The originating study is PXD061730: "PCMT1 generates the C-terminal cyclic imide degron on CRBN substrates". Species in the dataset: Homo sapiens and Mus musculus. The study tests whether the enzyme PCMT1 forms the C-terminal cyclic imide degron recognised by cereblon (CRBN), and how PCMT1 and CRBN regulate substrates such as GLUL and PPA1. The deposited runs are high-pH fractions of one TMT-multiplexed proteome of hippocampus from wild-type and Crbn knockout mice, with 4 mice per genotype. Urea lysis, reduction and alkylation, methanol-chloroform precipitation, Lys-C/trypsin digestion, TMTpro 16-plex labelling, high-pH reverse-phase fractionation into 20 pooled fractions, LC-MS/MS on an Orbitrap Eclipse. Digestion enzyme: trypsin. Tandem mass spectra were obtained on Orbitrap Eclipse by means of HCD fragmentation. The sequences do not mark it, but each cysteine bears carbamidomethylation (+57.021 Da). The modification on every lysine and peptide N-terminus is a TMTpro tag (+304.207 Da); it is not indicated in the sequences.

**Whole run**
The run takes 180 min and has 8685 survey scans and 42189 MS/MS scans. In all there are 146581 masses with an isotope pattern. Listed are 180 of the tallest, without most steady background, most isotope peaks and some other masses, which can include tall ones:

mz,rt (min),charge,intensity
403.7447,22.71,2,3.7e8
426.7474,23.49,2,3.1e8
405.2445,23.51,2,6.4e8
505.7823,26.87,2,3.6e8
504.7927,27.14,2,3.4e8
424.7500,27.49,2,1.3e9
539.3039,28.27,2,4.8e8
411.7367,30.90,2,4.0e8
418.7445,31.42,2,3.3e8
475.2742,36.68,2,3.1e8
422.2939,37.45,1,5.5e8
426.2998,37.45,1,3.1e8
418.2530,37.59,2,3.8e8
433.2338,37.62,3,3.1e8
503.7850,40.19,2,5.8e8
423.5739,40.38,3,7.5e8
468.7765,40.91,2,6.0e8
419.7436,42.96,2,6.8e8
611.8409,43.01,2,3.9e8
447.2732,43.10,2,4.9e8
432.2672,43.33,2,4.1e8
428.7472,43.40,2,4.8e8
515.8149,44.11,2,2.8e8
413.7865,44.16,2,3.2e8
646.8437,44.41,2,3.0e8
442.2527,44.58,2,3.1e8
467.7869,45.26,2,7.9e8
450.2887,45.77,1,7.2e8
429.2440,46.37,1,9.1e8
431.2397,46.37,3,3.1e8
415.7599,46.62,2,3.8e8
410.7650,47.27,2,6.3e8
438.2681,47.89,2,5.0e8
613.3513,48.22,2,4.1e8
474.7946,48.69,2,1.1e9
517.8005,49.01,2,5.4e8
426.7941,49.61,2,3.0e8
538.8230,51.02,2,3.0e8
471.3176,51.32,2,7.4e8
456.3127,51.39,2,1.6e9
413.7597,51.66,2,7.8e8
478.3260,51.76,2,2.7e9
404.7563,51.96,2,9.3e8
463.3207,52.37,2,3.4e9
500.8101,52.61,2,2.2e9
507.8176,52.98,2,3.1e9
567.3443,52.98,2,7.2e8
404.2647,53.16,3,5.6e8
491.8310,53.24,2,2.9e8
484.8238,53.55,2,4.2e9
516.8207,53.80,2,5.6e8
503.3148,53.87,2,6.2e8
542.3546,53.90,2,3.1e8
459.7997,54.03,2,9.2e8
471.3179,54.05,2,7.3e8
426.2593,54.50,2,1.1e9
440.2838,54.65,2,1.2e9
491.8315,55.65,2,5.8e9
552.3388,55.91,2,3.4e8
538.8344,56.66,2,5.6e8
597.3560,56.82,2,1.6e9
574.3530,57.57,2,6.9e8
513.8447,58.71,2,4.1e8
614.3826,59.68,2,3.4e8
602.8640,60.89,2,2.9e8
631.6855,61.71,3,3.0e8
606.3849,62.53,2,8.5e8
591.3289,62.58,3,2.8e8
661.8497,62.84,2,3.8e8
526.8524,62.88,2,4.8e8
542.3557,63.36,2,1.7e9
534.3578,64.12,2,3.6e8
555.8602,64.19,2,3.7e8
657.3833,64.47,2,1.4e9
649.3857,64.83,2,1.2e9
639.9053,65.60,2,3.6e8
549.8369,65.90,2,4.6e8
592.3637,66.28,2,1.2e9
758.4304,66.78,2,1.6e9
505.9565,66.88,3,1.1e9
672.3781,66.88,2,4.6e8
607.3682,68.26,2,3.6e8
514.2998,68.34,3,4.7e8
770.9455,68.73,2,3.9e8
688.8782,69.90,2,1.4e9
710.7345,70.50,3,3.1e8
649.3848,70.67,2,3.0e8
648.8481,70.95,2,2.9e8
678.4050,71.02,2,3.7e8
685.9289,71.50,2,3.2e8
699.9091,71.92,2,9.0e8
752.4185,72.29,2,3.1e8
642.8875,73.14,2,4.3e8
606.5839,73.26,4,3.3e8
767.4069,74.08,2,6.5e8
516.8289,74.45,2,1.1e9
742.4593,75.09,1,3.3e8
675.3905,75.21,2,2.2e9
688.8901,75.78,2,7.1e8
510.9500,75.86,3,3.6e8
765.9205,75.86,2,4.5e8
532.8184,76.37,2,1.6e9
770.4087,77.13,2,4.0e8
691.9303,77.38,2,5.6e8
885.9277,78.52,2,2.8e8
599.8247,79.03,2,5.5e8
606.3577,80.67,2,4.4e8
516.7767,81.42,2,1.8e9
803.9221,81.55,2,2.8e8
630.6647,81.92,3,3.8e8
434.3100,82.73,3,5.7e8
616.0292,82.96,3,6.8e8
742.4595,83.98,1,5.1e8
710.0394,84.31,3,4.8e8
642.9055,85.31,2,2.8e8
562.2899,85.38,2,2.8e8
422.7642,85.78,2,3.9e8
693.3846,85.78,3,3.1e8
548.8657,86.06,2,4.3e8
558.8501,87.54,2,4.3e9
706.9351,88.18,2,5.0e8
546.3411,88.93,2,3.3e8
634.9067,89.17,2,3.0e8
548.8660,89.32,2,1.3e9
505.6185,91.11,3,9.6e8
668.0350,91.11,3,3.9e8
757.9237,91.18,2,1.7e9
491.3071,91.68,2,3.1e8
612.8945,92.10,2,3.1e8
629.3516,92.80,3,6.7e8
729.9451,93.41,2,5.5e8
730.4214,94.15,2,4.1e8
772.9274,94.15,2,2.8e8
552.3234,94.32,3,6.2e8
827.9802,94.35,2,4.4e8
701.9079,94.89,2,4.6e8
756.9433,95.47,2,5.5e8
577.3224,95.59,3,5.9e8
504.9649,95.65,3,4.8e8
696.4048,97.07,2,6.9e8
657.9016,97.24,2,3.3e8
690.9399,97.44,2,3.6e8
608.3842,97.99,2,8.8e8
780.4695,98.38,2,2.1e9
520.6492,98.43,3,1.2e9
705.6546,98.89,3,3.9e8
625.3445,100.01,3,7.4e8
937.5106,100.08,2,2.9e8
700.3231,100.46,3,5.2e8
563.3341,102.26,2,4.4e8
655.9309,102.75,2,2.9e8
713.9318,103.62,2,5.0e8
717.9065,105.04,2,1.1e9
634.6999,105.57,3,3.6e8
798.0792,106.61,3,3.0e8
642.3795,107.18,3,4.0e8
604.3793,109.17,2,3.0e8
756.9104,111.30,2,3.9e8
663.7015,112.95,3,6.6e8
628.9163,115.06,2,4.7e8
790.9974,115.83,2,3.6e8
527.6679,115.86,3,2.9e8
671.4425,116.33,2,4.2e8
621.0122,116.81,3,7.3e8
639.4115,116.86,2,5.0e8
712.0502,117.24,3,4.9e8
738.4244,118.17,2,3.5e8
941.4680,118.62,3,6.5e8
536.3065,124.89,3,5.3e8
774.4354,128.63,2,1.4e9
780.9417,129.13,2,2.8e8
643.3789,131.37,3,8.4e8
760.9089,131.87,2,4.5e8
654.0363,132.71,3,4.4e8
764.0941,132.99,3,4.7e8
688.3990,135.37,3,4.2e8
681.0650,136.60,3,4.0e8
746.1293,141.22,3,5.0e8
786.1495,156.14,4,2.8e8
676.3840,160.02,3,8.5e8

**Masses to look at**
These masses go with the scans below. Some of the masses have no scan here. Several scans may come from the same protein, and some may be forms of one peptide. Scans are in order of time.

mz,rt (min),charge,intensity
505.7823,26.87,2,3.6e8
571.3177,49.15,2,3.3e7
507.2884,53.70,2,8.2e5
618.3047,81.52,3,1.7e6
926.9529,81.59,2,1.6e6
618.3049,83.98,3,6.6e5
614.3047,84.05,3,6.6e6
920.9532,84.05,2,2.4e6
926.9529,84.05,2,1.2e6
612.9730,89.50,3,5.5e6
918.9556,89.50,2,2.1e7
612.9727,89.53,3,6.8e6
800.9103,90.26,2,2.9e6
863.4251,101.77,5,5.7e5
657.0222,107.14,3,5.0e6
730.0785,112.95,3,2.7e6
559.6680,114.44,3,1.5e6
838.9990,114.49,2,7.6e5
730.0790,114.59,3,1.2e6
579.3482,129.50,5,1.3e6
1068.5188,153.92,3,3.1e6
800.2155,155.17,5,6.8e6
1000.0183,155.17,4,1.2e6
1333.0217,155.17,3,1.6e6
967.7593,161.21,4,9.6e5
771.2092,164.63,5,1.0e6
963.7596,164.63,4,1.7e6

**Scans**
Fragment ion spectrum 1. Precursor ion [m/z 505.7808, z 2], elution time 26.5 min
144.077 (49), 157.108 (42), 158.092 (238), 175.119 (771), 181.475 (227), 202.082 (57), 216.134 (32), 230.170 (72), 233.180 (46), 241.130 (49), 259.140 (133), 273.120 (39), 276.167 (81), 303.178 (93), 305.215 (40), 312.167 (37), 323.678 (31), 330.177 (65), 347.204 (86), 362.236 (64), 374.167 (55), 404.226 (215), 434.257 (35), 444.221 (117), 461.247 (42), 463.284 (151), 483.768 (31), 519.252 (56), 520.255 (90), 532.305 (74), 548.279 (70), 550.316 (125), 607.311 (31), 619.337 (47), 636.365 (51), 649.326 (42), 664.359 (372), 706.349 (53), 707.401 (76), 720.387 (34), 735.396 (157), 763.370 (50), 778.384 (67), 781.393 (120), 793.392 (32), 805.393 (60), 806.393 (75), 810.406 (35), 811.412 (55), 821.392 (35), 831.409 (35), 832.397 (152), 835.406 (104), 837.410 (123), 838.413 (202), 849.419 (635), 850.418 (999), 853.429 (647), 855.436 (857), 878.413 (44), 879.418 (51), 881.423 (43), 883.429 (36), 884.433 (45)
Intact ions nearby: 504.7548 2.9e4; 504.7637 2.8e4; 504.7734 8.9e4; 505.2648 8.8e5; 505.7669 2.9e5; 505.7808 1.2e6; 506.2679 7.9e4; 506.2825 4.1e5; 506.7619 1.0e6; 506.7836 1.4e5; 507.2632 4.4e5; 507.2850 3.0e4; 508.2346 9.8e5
Possible sequences:
- GTSNATR 0.99
Fragment assignments:
157.108  y1-H2O
158.092  y1-NH3
175.119  y1
259.140  y2-NH3
273.120  int(SNA)
276.167  y2
305.215  tag ion
330.177  y3-NH3
347.204  y3
362.236  b1
374.167  int(TSNA)
444.221  y4-NH3
461.247  y4
463.284  b2
532.305  b3-H2O
548.279  y5
550.316  b3
636.365  a4
649.326  y6
664.359  b4
707.401  a5
735.396  b5

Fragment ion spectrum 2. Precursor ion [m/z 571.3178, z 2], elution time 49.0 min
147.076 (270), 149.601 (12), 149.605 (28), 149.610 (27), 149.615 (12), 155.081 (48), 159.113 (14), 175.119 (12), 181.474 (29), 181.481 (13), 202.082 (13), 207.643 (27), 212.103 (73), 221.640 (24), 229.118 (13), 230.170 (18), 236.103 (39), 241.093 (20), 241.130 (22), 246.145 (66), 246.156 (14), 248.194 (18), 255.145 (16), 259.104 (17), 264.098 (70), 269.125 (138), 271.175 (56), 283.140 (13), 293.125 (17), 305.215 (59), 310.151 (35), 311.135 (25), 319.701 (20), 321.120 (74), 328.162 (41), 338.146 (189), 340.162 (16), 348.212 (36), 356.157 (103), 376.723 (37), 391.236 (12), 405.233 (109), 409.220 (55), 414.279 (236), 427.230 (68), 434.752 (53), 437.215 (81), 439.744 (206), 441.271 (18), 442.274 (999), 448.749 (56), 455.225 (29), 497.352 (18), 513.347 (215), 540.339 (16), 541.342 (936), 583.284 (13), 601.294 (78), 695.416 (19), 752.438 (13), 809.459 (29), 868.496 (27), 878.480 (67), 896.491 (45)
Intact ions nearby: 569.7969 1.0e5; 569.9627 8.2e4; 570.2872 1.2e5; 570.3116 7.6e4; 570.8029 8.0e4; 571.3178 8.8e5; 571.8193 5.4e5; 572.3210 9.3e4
Possible sequences:
- HVPGGGSVQ 0.99
Fragment assignments:
147.076  y1
155.081  int(PG)
202.082  int(GGS)
212.103  int(PGG)
229.118  y2-NH3
246.145  y2
259.104  int(GGGS)
269.125  int(PGGG)
305.215  tag ion
348.212  b4(2+)
356.157  int(PGGGS)
376.723  b5(2+)
405.233  b6(2+)
414.279  a1
439.744  b7-H2O(2+)
442.274  b1
448.749  b7(2+)
455.225  int(PGGGSV)
513.347  a2
541.342  b2
583.284  y7-H2O
601.294  y7
695.416  b4
752.438  b5
809.459  b6
868.496  a7
878.480  b7-H2O
896.491  b7

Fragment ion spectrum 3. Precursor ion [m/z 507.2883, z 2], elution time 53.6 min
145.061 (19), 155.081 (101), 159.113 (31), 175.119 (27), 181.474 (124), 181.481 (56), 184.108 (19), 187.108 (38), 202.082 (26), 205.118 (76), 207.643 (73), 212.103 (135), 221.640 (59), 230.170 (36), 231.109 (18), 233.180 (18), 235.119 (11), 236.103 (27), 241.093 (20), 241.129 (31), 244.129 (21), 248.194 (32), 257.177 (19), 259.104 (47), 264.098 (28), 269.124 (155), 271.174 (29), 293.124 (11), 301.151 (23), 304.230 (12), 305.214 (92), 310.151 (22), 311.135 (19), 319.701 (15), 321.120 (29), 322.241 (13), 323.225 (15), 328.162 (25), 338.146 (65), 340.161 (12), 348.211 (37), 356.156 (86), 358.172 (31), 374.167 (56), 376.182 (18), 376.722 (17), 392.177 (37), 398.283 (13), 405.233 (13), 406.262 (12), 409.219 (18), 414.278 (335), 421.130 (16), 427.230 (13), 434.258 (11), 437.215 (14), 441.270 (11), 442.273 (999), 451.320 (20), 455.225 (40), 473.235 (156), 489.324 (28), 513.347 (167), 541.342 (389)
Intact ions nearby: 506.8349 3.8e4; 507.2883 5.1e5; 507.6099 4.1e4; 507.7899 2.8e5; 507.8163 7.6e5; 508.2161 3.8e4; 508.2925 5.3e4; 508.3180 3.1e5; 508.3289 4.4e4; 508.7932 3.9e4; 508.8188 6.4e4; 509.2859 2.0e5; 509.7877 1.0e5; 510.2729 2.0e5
Compared with scan 2, this peptide measures about 128.06 Da lighter. The peaks in common include scan 2's b1, b2, b4(2+), b5(2+) and b6(2+). Moved by the same mass: that scan's y7 to 473.235 (y6 here).
Possible sequences:
- HVPGGGSV 0.98
Fragment assignments:
145.061  int(GS)
155.081  int(PG)
187.108  y2-H2O
202.082  int(GGS)
205.118  y2
212.103  int(PGG)
244.129  y3-H2O
259.104  int(GGGS)
269.124  int(PGGG)
301.151  y4-H2O
305.214  tag ion
348.211  b4(2+)
356.156  int(PGGGS)
358.172  y5-H2O
376.182  y5
376.722  b5(2+)
405.233  b6(2+)
414.278  a1
442.273  b1
455.225  y6-H2O
473.235  y6
513.347  a2
541.342  b2

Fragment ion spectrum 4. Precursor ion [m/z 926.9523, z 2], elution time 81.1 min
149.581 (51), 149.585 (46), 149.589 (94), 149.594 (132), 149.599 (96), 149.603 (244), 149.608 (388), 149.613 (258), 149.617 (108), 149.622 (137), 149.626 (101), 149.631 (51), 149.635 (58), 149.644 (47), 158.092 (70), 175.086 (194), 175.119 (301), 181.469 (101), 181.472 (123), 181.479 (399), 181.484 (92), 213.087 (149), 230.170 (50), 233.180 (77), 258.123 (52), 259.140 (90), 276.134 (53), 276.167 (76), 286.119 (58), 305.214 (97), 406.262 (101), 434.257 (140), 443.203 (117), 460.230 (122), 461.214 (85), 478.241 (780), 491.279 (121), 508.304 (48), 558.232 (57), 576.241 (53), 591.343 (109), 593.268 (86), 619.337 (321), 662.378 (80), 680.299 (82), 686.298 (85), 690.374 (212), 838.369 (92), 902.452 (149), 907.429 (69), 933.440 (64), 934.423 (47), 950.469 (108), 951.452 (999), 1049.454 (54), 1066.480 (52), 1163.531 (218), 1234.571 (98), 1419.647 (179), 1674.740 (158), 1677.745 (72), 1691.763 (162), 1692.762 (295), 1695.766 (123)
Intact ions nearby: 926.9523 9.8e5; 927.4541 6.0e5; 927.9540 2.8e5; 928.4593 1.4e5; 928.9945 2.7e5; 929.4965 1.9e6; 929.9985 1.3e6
Possible sequences:
- EGQAPDLGTSDW(ox)TR 0.90
Fragment assignments:
158.092  y1-NH3
175.119  y1
213.087  int(PD)
259.140  y2-NH3
276.167  y2
305.214  tag ion
406.262  a1
434.257  b1
460.230  y3-H2O
461.214  y3-NH3
478.241  y3
491.279  b2
576.241  y4-NH3
591.343  a3
593.268  y4
619.337  b3
662.378  a4
680.299  y5
690.374  b4
838.369  y7
902.452  b6
933.440  y8-H2O
934.423  y8-NH3
951.452  y8
1049.454  y9-NH3
1066.480  y9
1163.531  y10
1234.571  y11
1419.647  y13

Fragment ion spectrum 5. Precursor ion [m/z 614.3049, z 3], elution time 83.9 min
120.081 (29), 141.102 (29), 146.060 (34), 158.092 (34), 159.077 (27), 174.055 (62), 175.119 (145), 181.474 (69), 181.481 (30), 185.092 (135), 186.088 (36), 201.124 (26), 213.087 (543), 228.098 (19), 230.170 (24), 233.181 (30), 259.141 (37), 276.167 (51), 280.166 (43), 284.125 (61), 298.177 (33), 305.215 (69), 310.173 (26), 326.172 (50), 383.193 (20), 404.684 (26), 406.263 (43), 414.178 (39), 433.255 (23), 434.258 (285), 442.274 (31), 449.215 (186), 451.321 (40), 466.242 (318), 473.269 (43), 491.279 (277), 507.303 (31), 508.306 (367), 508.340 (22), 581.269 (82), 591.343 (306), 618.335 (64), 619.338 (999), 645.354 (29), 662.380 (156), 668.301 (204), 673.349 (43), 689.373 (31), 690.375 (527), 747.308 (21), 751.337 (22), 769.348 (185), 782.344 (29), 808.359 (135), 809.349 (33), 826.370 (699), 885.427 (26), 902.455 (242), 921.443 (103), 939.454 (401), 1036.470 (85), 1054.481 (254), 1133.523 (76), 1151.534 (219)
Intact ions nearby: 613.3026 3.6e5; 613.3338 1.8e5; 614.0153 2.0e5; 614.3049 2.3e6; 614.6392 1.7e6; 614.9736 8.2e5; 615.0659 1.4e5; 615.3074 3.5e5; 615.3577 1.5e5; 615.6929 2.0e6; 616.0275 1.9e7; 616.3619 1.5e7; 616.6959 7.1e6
Against scan 4, this peptide measures about 12.00 Da lighter. Recurring here: scan 4's b1, b2, b3, b4, b6, y1 and y2. Shifted by that mass: that scan's y3 to 466.242, y4 to 581.269, y5 to 668.301, y7 to 826.370, y8 to 939.454.
Possible sequences:
- EGQAPDLGTSDW(kyn)TR 0.90
Fragment assignments:
158.092  y1-NH3
159.077  int(GT)
175.119  y1
185.092  int(PD-CO)
186.088  int(GQ)
213.087  int(PD)
259.141  y2-NH3
276.167  y2
284.125  int(APD)
305.215  tag ion
326.172  int(PDL)
383.193  int(PDLG)
404.684  y7-H2O(2+)
406.263  a1
434.258  b1
449.215  y3-NH3
466.242  y3
473.269  b2-H2O
491.279  b2
581.269  y4
591.343  a3
619.338  b3
662.380  a4
668.301  y5
673.349  b4-NH3
690.375  b4
751.337  y6-H2O
769.348  y6
808.359  y7-H2O
809.349  y7-NH3
826.370  y7
885.427  b6-NH3
902.455  b6
921.443  y8-H2O
939.454  y8
1036.470  y9-H2O
1054.481  y9
1133.523  y10-H2O
1151.534  y10

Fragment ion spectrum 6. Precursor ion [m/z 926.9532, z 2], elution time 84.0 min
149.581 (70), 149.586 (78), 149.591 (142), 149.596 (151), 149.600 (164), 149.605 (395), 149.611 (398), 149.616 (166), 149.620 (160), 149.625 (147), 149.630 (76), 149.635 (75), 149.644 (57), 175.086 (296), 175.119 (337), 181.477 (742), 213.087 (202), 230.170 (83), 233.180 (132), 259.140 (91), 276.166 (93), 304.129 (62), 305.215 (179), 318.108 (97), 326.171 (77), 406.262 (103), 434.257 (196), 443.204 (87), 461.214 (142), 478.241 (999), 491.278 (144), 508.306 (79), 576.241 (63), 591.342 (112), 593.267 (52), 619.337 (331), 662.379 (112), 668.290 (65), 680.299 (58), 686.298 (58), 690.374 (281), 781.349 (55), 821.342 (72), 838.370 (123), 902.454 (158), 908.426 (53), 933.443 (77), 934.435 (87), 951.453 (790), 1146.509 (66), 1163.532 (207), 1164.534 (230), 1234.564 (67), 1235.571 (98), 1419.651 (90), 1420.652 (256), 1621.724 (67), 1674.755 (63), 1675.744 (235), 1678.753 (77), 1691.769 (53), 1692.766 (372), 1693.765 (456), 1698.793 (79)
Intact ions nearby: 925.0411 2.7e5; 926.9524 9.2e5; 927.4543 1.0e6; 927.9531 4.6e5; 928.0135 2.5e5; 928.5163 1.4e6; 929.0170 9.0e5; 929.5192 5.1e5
The same precursor as scan 4, but 3 min later. Recurring here: scan 4's y3, y4, y5, y7, y8, y10, y11 and y13.
Possible sequences:
- EGQAPDLGTSDW(ox)TR 0.90
Fragment assignments:
175.119  y1
213.087  int(PD)
259.140  y2-NH3
276.166  y2
304.129  int(W(ox)T)
305.215  tag ion
318.108  int(DW(ox))
326.171  int(PDL)
406.262  a1
434.257  b1
461.214  y3-NH3
478.241  y3
491.278  b2
576.241  y4-NH3
591.342  a3
593.267  y4
619.337  b3
662.379  a4
680.299  y5
690.374  b4
781.349  y6
821.342  y7-NH3
838.370  y7
902.454  b6
933.443  y8-H2O
934.435  y8-NH3
951.453  y8
1146.509  y10-NH3
1163.532  y10
1164.534  y10 13C
1234.564  y11
1235.571  y11 13C
1419.651  y13

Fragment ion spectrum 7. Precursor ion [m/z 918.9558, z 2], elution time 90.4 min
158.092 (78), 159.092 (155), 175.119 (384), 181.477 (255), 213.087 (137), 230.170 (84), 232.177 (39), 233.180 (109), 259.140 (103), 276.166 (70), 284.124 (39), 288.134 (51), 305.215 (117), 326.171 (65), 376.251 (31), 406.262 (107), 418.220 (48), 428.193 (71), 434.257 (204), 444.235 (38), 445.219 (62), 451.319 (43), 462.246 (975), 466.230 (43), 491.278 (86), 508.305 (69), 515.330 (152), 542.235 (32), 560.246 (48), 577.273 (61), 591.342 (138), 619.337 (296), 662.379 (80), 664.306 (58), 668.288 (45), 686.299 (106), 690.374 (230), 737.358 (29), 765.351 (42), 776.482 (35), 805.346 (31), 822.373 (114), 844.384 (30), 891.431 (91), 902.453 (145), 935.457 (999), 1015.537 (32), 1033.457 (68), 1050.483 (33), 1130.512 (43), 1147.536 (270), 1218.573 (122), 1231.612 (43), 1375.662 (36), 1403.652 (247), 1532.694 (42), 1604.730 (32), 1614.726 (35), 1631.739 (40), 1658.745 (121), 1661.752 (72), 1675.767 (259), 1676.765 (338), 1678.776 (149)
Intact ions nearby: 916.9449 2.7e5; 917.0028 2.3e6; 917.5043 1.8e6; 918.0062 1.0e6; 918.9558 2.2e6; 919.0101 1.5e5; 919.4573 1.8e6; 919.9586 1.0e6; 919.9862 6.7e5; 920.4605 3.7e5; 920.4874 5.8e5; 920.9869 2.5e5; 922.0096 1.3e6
Compared with scan 5, this peptide measures about 4.00 Da lighter. Recurring here: that scan's b1, b2, b3, b4, b6, y1 and y2. Moved by the same mass: that scan's y3 to 462.246, y4 to 577.273, y5 to 664.306, y6 to 765.351, y7 to 822.373.
Possible sequences:
- EGQAPDLGTSDWTR 0.99
Fragment assignments:
158.092  y1-NH3
159.092  Imm-W
175.119  y1
213.087  int(PD)
259.140  y2-NH3
276.166  y2
284.124  int(APD)
288.134  int(WT)
305.215  tag ion
326.171  int(PDL)
406.262  a1
434.257  b1
444.235  y3-H2O
445.219  y3-NH3
462.246  y3
491.278  b2
560.246  y4-NH3
577.273  y4
591.342  a3
619.337  b3
662.379  a4
664.306  y5
690.374  b4
765.351  y6
805.346  y7-NH3
822.373  y7
902.453  b6
935.457  y8
1015.537  b7
1033.457  y9-NH3
1050.483  y9
1130.512  y10-NH3
1147.536  y10
1218.573  y11
1375.662  b11
1403.652  y13

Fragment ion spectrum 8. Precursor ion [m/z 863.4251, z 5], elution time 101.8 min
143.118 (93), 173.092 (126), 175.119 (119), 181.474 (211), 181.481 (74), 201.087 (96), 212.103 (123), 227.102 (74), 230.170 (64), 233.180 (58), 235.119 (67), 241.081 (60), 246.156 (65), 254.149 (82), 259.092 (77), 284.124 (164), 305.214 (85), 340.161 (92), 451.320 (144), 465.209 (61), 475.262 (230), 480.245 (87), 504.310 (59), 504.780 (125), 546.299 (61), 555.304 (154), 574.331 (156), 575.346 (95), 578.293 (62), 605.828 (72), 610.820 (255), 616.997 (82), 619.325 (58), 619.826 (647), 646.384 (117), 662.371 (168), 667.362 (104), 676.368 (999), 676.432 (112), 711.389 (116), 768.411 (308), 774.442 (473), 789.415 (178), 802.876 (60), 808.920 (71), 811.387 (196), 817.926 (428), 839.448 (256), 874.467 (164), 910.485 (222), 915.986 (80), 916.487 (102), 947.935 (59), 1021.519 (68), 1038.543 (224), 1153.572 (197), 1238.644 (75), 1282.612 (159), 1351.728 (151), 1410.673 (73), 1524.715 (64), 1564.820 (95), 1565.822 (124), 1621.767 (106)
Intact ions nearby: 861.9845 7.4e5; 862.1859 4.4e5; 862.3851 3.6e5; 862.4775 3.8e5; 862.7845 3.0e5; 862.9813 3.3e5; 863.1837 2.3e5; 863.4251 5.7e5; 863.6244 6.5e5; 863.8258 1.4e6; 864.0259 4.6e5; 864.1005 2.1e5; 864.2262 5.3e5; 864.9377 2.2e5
Possible sequences:
- QAAAQPHTEIPEGITAEEAGIGDTPNQEDQAAGHVTQAR 0.98
Fragment assignments:
173.092  int(TA)
175.119  y1
201.087  int(AE)
212.103  int(PN)
227.102  int(PE)
235.119  int(PH)
241.081  int(EE-H2O)
246.156  y2
259.092  int(EE)
284.124  int(PEG)
305.214  tag ion
340.161  int(PNQ)
465.209  int(PHTE)
475.262  y4
504.310  b2
504.780  b7(2+)
546.299  b8-H2O(2+)
555.304  b8(2+)
574.331  y5
575.346  b3
578.293  int(PHTEI)
610.820  b9-H2O(2+)
619.826  b9(2+)
646.384  b4
667.362  b10-H2O(2+)
676.368  b10(2+)
711.389  y6
768.411  y7
774.442  b5
789.415  b12(2+)
802.876  y15-NH3(2+)
808.920  b13-H2O(2+)
811.387  y15(2+)
817.926  b13(2+)
839.448  y8
874.467  b14(2+)
910.485  y9
915.986  b15-H2O(2+)
916.487  b15-NH3(2+)
947.935  y18(2+)
1021.519  y10-NH3
1038.543  y10
1153.572  y11
1238.644  b9
1282.612  y12
1351.728  b10
1410.673  y13
1524.715  y14
1621.767  y15

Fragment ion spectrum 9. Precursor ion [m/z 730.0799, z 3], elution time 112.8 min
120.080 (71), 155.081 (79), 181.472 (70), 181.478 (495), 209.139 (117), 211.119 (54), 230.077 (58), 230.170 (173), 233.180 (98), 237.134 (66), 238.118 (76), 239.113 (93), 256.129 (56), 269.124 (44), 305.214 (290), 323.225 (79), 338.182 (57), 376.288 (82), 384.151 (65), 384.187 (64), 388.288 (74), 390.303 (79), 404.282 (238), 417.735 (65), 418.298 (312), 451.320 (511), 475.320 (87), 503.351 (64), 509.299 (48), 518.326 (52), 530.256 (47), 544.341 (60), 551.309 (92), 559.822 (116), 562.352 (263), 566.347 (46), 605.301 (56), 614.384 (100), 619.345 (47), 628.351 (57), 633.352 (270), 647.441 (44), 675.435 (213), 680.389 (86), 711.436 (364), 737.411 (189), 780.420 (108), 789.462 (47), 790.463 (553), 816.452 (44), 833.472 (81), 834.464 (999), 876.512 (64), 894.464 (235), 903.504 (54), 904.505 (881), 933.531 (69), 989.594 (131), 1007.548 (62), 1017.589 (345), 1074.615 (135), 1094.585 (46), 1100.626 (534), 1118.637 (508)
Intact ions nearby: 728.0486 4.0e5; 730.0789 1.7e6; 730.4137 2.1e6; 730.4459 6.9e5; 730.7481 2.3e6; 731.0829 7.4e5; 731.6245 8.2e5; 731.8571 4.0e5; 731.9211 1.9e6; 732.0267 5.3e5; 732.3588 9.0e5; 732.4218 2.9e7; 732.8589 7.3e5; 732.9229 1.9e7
Possible sequences:
- IGSLDNITHVPGGGN(deam)K 0.99
Fragment assignments:
155.081  int(PG)
209.139  int(HV-CO)
211.119  int(TH-CO)
230.077  int(DN)
237.134  int(HV)
239.113  int(TH)
269.124  int(PGGG)
305.214  tag ion
338.182  int(THV)
384.151  int(PGGGN(deam))
390.303  a1
417.735  y6(2+)
418.298  b1
451.320  y1
475.320  b2
544.341  b3-H2O
562.352  b3
566.347  y2
619.345  b9-H2O(2+)
628.351  b9(2+)
647.441  a4
675.435  b4
680.389  y4
737.411  y5
790.463  b5
834.464  y6
876.512  a6
904.505  b6
933.531  y7
989.594  a7
1017.589  b7
1100.626  b8-H2O
1118.637  b8

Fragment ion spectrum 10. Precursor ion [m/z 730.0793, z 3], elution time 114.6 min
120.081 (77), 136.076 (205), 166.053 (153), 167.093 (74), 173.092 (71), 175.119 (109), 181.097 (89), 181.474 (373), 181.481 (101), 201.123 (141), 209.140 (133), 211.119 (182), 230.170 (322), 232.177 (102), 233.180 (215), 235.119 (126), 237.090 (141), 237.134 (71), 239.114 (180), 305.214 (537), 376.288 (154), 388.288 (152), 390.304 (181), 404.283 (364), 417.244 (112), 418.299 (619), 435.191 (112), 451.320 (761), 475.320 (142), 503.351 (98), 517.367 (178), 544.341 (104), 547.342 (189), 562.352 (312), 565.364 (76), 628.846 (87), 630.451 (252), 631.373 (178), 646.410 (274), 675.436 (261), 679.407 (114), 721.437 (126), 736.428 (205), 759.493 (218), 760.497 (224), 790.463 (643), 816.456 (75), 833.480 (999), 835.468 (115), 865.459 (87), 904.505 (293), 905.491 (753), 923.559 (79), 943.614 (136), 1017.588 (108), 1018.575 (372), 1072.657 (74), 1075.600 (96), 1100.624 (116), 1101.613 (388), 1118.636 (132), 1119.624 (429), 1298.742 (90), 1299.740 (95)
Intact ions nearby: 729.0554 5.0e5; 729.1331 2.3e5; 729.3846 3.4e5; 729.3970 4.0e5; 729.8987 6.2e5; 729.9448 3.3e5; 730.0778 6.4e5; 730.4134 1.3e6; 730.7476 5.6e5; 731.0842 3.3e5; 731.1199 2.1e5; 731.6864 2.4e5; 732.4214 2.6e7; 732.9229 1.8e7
The same precursor as scan 9, but 2 min later. A modification may sit on another residue here, which would move the fragments between the two sites. The peaks in common include that scan's b1, b2, b3, b4, b5 and y1.
Possible sequences:
- IGSLDN(deam)ITHVPGGGNK 0.95
Fragment assignments:
201.123  int(SL)
209.140  int(HV-CO)
211.119  int(TH-CO)
237.134  int(HV)
239.114  int(TH)
305.214  tag ion
390.304  a1
417.244  y6(2+)
418.299  b1
451.320  y1
475.320  b2
544.341  b3-H2O
562.352  b3
565.364  y2
628.846  b9(2+)
675.436  b4
679.407  y4
736.428  y5
790.463  b5
816.456  y6-NH3
833.480  y6
905.491  b6
1018.575  b7
1101.613  b8-H2O
1119.624  b8

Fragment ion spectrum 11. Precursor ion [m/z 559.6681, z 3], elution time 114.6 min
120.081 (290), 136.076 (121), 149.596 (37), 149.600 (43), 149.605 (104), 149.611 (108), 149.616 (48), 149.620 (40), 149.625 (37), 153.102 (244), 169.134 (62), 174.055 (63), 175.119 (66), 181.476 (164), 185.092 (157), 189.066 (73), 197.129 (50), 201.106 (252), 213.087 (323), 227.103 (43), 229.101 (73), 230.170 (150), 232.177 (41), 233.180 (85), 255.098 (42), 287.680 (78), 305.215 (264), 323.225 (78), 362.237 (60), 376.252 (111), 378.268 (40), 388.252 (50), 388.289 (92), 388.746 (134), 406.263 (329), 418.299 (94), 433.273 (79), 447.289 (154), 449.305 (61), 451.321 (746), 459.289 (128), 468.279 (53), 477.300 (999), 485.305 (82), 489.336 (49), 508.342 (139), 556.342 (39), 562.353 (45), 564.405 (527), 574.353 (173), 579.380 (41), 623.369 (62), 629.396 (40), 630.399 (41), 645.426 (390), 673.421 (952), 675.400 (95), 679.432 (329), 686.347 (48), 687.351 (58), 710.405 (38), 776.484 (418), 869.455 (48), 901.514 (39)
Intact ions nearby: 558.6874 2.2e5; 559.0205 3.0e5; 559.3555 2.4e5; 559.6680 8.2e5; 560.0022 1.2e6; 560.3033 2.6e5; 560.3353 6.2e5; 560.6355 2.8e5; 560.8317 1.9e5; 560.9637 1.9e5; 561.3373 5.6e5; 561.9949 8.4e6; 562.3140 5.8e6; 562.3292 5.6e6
Possible sequences:
- TAPVPMPDLK 0.99
Fragment assignments:
169.134  int(PV-CO)
185.092  int(PD-CO)
197.129  int(PV)
201.106  int(PM-CO)
213.087  int(PD)
229.101  int(PM)
305.215  tag ion
378.268  a1
388.746  y4(2+)
406.263  b1
449.305  a2
451.321  y1
459.289  b2-H2O
477.300  b2
556.342  b3-H2O
564.405  y2
574.353  b3
645.426  a4
673.421  b4
679.432  y3
776.484  y4
901.514  b6

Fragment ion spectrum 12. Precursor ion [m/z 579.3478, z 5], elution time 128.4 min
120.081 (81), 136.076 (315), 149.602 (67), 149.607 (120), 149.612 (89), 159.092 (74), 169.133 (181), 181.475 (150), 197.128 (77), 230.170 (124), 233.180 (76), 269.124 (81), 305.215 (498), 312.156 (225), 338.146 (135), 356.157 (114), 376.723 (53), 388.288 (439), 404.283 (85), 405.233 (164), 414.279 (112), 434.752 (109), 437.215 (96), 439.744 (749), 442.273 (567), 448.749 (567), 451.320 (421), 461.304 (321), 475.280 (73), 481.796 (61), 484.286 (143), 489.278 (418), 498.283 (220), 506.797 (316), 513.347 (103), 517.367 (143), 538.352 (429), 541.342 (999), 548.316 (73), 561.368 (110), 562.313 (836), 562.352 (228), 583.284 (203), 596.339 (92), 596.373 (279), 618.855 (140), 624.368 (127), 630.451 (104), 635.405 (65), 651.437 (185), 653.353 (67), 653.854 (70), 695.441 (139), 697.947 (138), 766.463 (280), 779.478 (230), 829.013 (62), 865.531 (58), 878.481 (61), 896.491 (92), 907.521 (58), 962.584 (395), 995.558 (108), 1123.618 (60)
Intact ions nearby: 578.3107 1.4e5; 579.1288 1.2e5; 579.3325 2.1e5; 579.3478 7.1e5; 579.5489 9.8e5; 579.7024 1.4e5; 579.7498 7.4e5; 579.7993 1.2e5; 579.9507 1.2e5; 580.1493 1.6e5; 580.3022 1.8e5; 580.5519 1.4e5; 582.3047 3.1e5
Compared with scan 2, the neutral mass is about 1751.08 Da heavier. Recurring here: scan 2's b1, b2, b5(2+), b6(2+), b7 and b7(2+).
Possible sequences:
- HVPGGGSVQIVYKPVDLSK 0.99
Fragment assignments:
136.076  Imm-Y
169.133  int(VP-CO)
197.128  int(VP)
269.124  int(PGGG)
305.215  tag ion
312.156  int(PVD)
356.157  int(PGGGS)
376.723  b5(2+)
405.233  b6(2+)
414.279  a1
439.744  b7-H2O(2+)
442.273  b1
448.749  b7(2+)
451.320  y1
481.796  y6(2+)
489.278  b8-H2O(2+)
498.283  b8(2+)
513.347  a2
538.352  y2
541.342  b2
562.313  b9(2+)
596.373  int(YK)
618.855  b10(2+)
651.437  y3
695.441  int(VYK)
697.947  y7(2+)
766.463  y4
779.478  y8(2+)
829.013  y9(2+)
865.531  y5
878.481  b7-H2O
896.491  b7
962.584  y6
995.558  b8
1123.618  b9

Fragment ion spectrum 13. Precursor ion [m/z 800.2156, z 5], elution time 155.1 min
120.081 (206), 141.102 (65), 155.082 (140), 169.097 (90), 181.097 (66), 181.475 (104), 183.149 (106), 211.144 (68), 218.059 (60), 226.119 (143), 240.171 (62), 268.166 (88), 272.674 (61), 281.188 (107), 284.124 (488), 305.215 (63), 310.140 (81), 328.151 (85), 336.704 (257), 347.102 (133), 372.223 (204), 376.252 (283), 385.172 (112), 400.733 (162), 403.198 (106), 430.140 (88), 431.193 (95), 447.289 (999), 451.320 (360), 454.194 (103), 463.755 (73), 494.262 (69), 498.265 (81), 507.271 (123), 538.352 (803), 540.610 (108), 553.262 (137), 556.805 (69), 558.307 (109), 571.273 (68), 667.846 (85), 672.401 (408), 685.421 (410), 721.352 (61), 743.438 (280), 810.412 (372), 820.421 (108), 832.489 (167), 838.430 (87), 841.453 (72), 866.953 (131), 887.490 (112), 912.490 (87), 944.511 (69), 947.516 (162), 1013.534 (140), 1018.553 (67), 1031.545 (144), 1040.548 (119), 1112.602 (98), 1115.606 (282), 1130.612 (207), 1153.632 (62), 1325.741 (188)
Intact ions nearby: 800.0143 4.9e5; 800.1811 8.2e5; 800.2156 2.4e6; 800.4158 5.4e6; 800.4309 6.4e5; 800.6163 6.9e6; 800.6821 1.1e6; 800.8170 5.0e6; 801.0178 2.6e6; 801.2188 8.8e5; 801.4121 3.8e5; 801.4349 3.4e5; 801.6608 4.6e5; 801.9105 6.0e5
Possible sequences:
- AAPQAGSGSVCGETASVPGLPTEGSVPLPADFFSK 0.90
Fragment assignments:
120.081  Imm-F
141.102  int(AP-CO)
155.082  int(PG)
169.097  int(AP)
183.149  int(LP-CO)
211.144  int(LP)
218.059  int(CG)
226.119  int(PQ)
268.166  int(PGL)
284.124  int(PAD)
305.215  tag ion
310.140  int(PTE-H2O)
328.151  int(PTE)
347.102  int(CGE)
376.252  b1
385.172  int(PTEG)
431.193  int(PADF)
447.289  b2
451.320  y1
494.262  int(PLPAD)
538.352  y2
558.307  y7(2+)
571.273  int(PTEGSV)
672.401  b4
685.421  y3
743.438  b5
832.489  y4
887.490  b7
944.511  b8
947.516  y5
1013.534  b9-H2O
1018.553  y6
1031.545  b9
1112.602  b10-H2O
1115.606  y7
1130.612  b10
1325.741  y9

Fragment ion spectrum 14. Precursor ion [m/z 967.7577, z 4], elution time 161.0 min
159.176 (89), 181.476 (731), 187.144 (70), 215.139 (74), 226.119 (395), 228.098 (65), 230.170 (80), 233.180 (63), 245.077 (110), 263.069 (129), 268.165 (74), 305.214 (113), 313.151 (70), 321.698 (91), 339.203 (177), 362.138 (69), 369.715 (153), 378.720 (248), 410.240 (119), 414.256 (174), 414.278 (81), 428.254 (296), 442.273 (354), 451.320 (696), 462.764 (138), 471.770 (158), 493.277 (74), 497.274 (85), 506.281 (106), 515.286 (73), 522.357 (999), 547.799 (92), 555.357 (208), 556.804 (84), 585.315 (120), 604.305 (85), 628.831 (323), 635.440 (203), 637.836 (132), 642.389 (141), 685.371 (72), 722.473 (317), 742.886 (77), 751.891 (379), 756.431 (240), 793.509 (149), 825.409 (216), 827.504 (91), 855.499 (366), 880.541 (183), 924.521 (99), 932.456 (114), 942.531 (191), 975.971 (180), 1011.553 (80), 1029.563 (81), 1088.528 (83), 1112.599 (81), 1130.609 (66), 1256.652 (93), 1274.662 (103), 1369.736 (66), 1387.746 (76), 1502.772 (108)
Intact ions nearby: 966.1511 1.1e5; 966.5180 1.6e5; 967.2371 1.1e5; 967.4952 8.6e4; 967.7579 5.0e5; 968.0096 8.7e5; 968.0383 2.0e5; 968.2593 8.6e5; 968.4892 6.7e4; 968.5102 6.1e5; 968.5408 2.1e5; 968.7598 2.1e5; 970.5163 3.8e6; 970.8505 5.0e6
Possible sequences:
- HLSNVSSTGSIDM(ox)VDSPQLATLADEVSASLAK 0.99
Fragment assignments:
187.144  int(TL-CO)
215.139  int(TL)
226.119  int(PQ)
245.077  int(DE)
263.069  int(DM(ox))
305.214  tag ion
313.151  int(SPQ)
321.698  b3(2+)
339.203  int(PQL)
362.138  int(DM(ox)V)
369.715  b4-H2O(2+)
378.720  b4(2+)
410.240  int(PQLA)
414.278  a1
428.254  b5(2+)
442.273  b1
451.320  y1
462.764  b6-H2O(2+)
471.770  b6(2+)
506.281  b7-H2O(2+)
515.286  b7(2+)
522.357  y2
555.357  b2
556.804  b8-H2O(2+)
585.315  b9-H2O(2+)
628.831  b10-H2O(2+)
635.440  y3
637.836  b10(2+)
642.389  b3
685.371  b11-H2O(2+)
722.473  y4
742.886  b12-H2O(2+)
751.891  b12(2+)
756.431  b4
793.509  y5
825.409  b13(2+)
827.504  a5
855.499  b5
880.541  y6
924.521  b6-H2O
932.456  b15(2+)
942.531  b6
975.971  b16(2+)
1011.553  b7-H2O
1029.563  b7
1088.528  b18(2+)
1112.599  b8-H2O
1130.609  b8
1256.652  b10-H2O
1274.662  b10
1369.736  b11-H2O
1387.746  b11
1502.772  b12

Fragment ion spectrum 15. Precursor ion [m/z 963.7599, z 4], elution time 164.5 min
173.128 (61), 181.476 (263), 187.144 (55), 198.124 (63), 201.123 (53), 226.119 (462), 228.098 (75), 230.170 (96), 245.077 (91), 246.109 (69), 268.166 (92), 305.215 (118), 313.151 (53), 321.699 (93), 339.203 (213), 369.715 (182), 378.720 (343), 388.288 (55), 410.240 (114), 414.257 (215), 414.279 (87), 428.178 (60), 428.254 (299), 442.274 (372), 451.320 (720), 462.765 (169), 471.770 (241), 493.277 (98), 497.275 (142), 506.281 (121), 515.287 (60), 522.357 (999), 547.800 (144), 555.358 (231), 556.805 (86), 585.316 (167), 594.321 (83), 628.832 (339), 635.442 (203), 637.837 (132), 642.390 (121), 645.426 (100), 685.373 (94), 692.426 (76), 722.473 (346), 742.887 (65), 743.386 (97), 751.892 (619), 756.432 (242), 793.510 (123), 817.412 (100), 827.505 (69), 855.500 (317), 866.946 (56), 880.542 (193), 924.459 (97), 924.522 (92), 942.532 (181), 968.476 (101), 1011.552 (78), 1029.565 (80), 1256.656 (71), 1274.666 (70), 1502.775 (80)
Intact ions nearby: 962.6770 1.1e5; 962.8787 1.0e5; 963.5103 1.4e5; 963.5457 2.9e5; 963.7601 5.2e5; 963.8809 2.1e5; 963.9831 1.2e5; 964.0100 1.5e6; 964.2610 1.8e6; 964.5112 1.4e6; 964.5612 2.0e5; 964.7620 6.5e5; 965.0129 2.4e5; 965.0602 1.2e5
Compared with scan 14, this peptide measures about 15.99 Da lighter. The peaks in common include that scan's b12, b12(2+), y1, y2, y3, y4, y5 and y6. Shifted by that mass, divided by the ion's charge: that scan's b13(2+) to 817.412, b15(2+) to 924.459.
Possible sequences:
- HLSNVSSTGSIDMVDSPQLATLADEVSASLAK 0.99
Fragment assignments:
173.128  int(LS-CO)
198.124  int(PQ-CO)
201.123  int(LS)
226.119  int(PQ)
228.098  int(STG-H2O)
245.077  int(DE)
246.109  int(STG)
305.215  tag ion
313.151  int(SPQ)
321.699  b3(2+)
339.203  int(PQL)
369.715  b4-H2O(2+)
378.720  b4(2+)
410.240  int(PQLA)
414.279  a1
428.178  int(DSPQ)
428.254  b5(2+)
442.274  b1
451.320  y1
462.765  b6-H2O(2+)
471.770  b6(2+)
506.281  b7-H2O(2+)
515.287  b7(2+)
522.357  y2
555.358  b2
556.805  b8-H2O(2+)
585.316  b9-H2O(2+)
594.321  b9(2+)
628.832  b10-H2O(2+)
635.442  y3
637.837  b10(2+)
642.390  b3
685.373  b11-H2O(2+)
722.473  y4
742.887  b12-H2O(2+)
743.386  b12-NH3(2+)
751.892  b12(2+)
756.432  b4
793.510  y5
817.412  b13(2+)
827.505  a5
855.500  b5
866.946  b14(2+)
880.542  y6
924.459  b15(2+)
924.522  b6-H2O
942.532  b6
1011.552  b7-H2O
1029.565  b7
1256.656  b10-H2O
1274.666  b10
1502.775  b12

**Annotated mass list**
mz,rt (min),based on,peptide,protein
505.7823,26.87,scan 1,GTSNATR,Mapt (or a close relative)
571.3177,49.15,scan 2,HVPGGGSVQ,Mapt
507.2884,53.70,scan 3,HVPGGGSV,Mapt
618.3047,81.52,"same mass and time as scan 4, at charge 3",EGQAPDLGTSDW(ox)TR,Mapt
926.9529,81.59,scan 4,EGQAPDLGTSDW(ox)TR,Mapt
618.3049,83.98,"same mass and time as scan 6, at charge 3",EGQAPDLGTSDW(ox)TR,Mapt
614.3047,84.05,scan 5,EGQAPDLGTSDW(kyn)TR,Mapt
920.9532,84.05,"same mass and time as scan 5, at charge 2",EGQAPDLGTSDW(kyn)TR,Mapt
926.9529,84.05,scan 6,EGQAPDLGTSDW(ox)TR,Mapt
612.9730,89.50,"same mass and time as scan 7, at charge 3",EGQAPDLGTSDWTR,Mapt
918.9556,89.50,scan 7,EGQAPDLGTSDWTR,Mapt
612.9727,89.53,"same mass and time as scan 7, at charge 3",EGQAPDLGTSDWTR,Mapt
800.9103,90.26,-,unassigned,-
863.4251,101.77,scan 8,QAAAQPHTEIPEGITAEEAGIGDTPNQEDQAAGHVTQAR,a variant or close relative of Mapt
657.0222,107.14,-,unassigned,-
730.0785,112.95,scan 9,IGSLDNITHVPGGGN(deam)K,Mapt
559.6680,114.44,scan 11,TAPVPMPDLK,Mapt
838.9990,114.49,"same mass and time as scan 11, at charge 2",TAPVPMPDLK,Mapt
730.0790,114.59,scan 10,IGSLDN(deam)ITHVPGGGNK,Mapt
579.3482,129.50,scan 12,HVPGGGSVQIVYKPVDLSK,Mapt
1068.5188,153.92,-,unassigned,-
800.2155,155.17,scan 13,AAPQAGSGSVCGETASVPGLPTEGSVPLPADFFSK,Mapt
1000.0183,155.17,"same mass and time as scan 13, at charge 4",AAPQAGSGSVCGETASVPGLPTEGSVPLPADFFSK,Mapt
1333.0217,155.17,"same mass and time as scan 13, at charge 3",AAPQAGSGSVCGETASVPGLPTEGSVPLPADFFSK,Mapt
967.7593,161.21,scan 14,HLSNVSSTGSIDM(ox)VDSPQLATLADEVSASLAK,Mapt
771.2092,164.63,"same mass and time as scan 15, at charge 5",HLSNVSSTGSIDMVDSPQLATLADEVSASLAK,Mapt
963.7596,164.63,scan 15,HLSNVSSTGSIDMVDSPQLATLADEVSASLAK,Mapt

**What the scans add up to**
- Scans 1, 2, 3, 4, 5, 6, 7, 8, 9, 10, 11, 12, 13, 14 and 15: 10 peptides of Microtubule-associated protein tau (Mapt, P10637) or of its close relatives.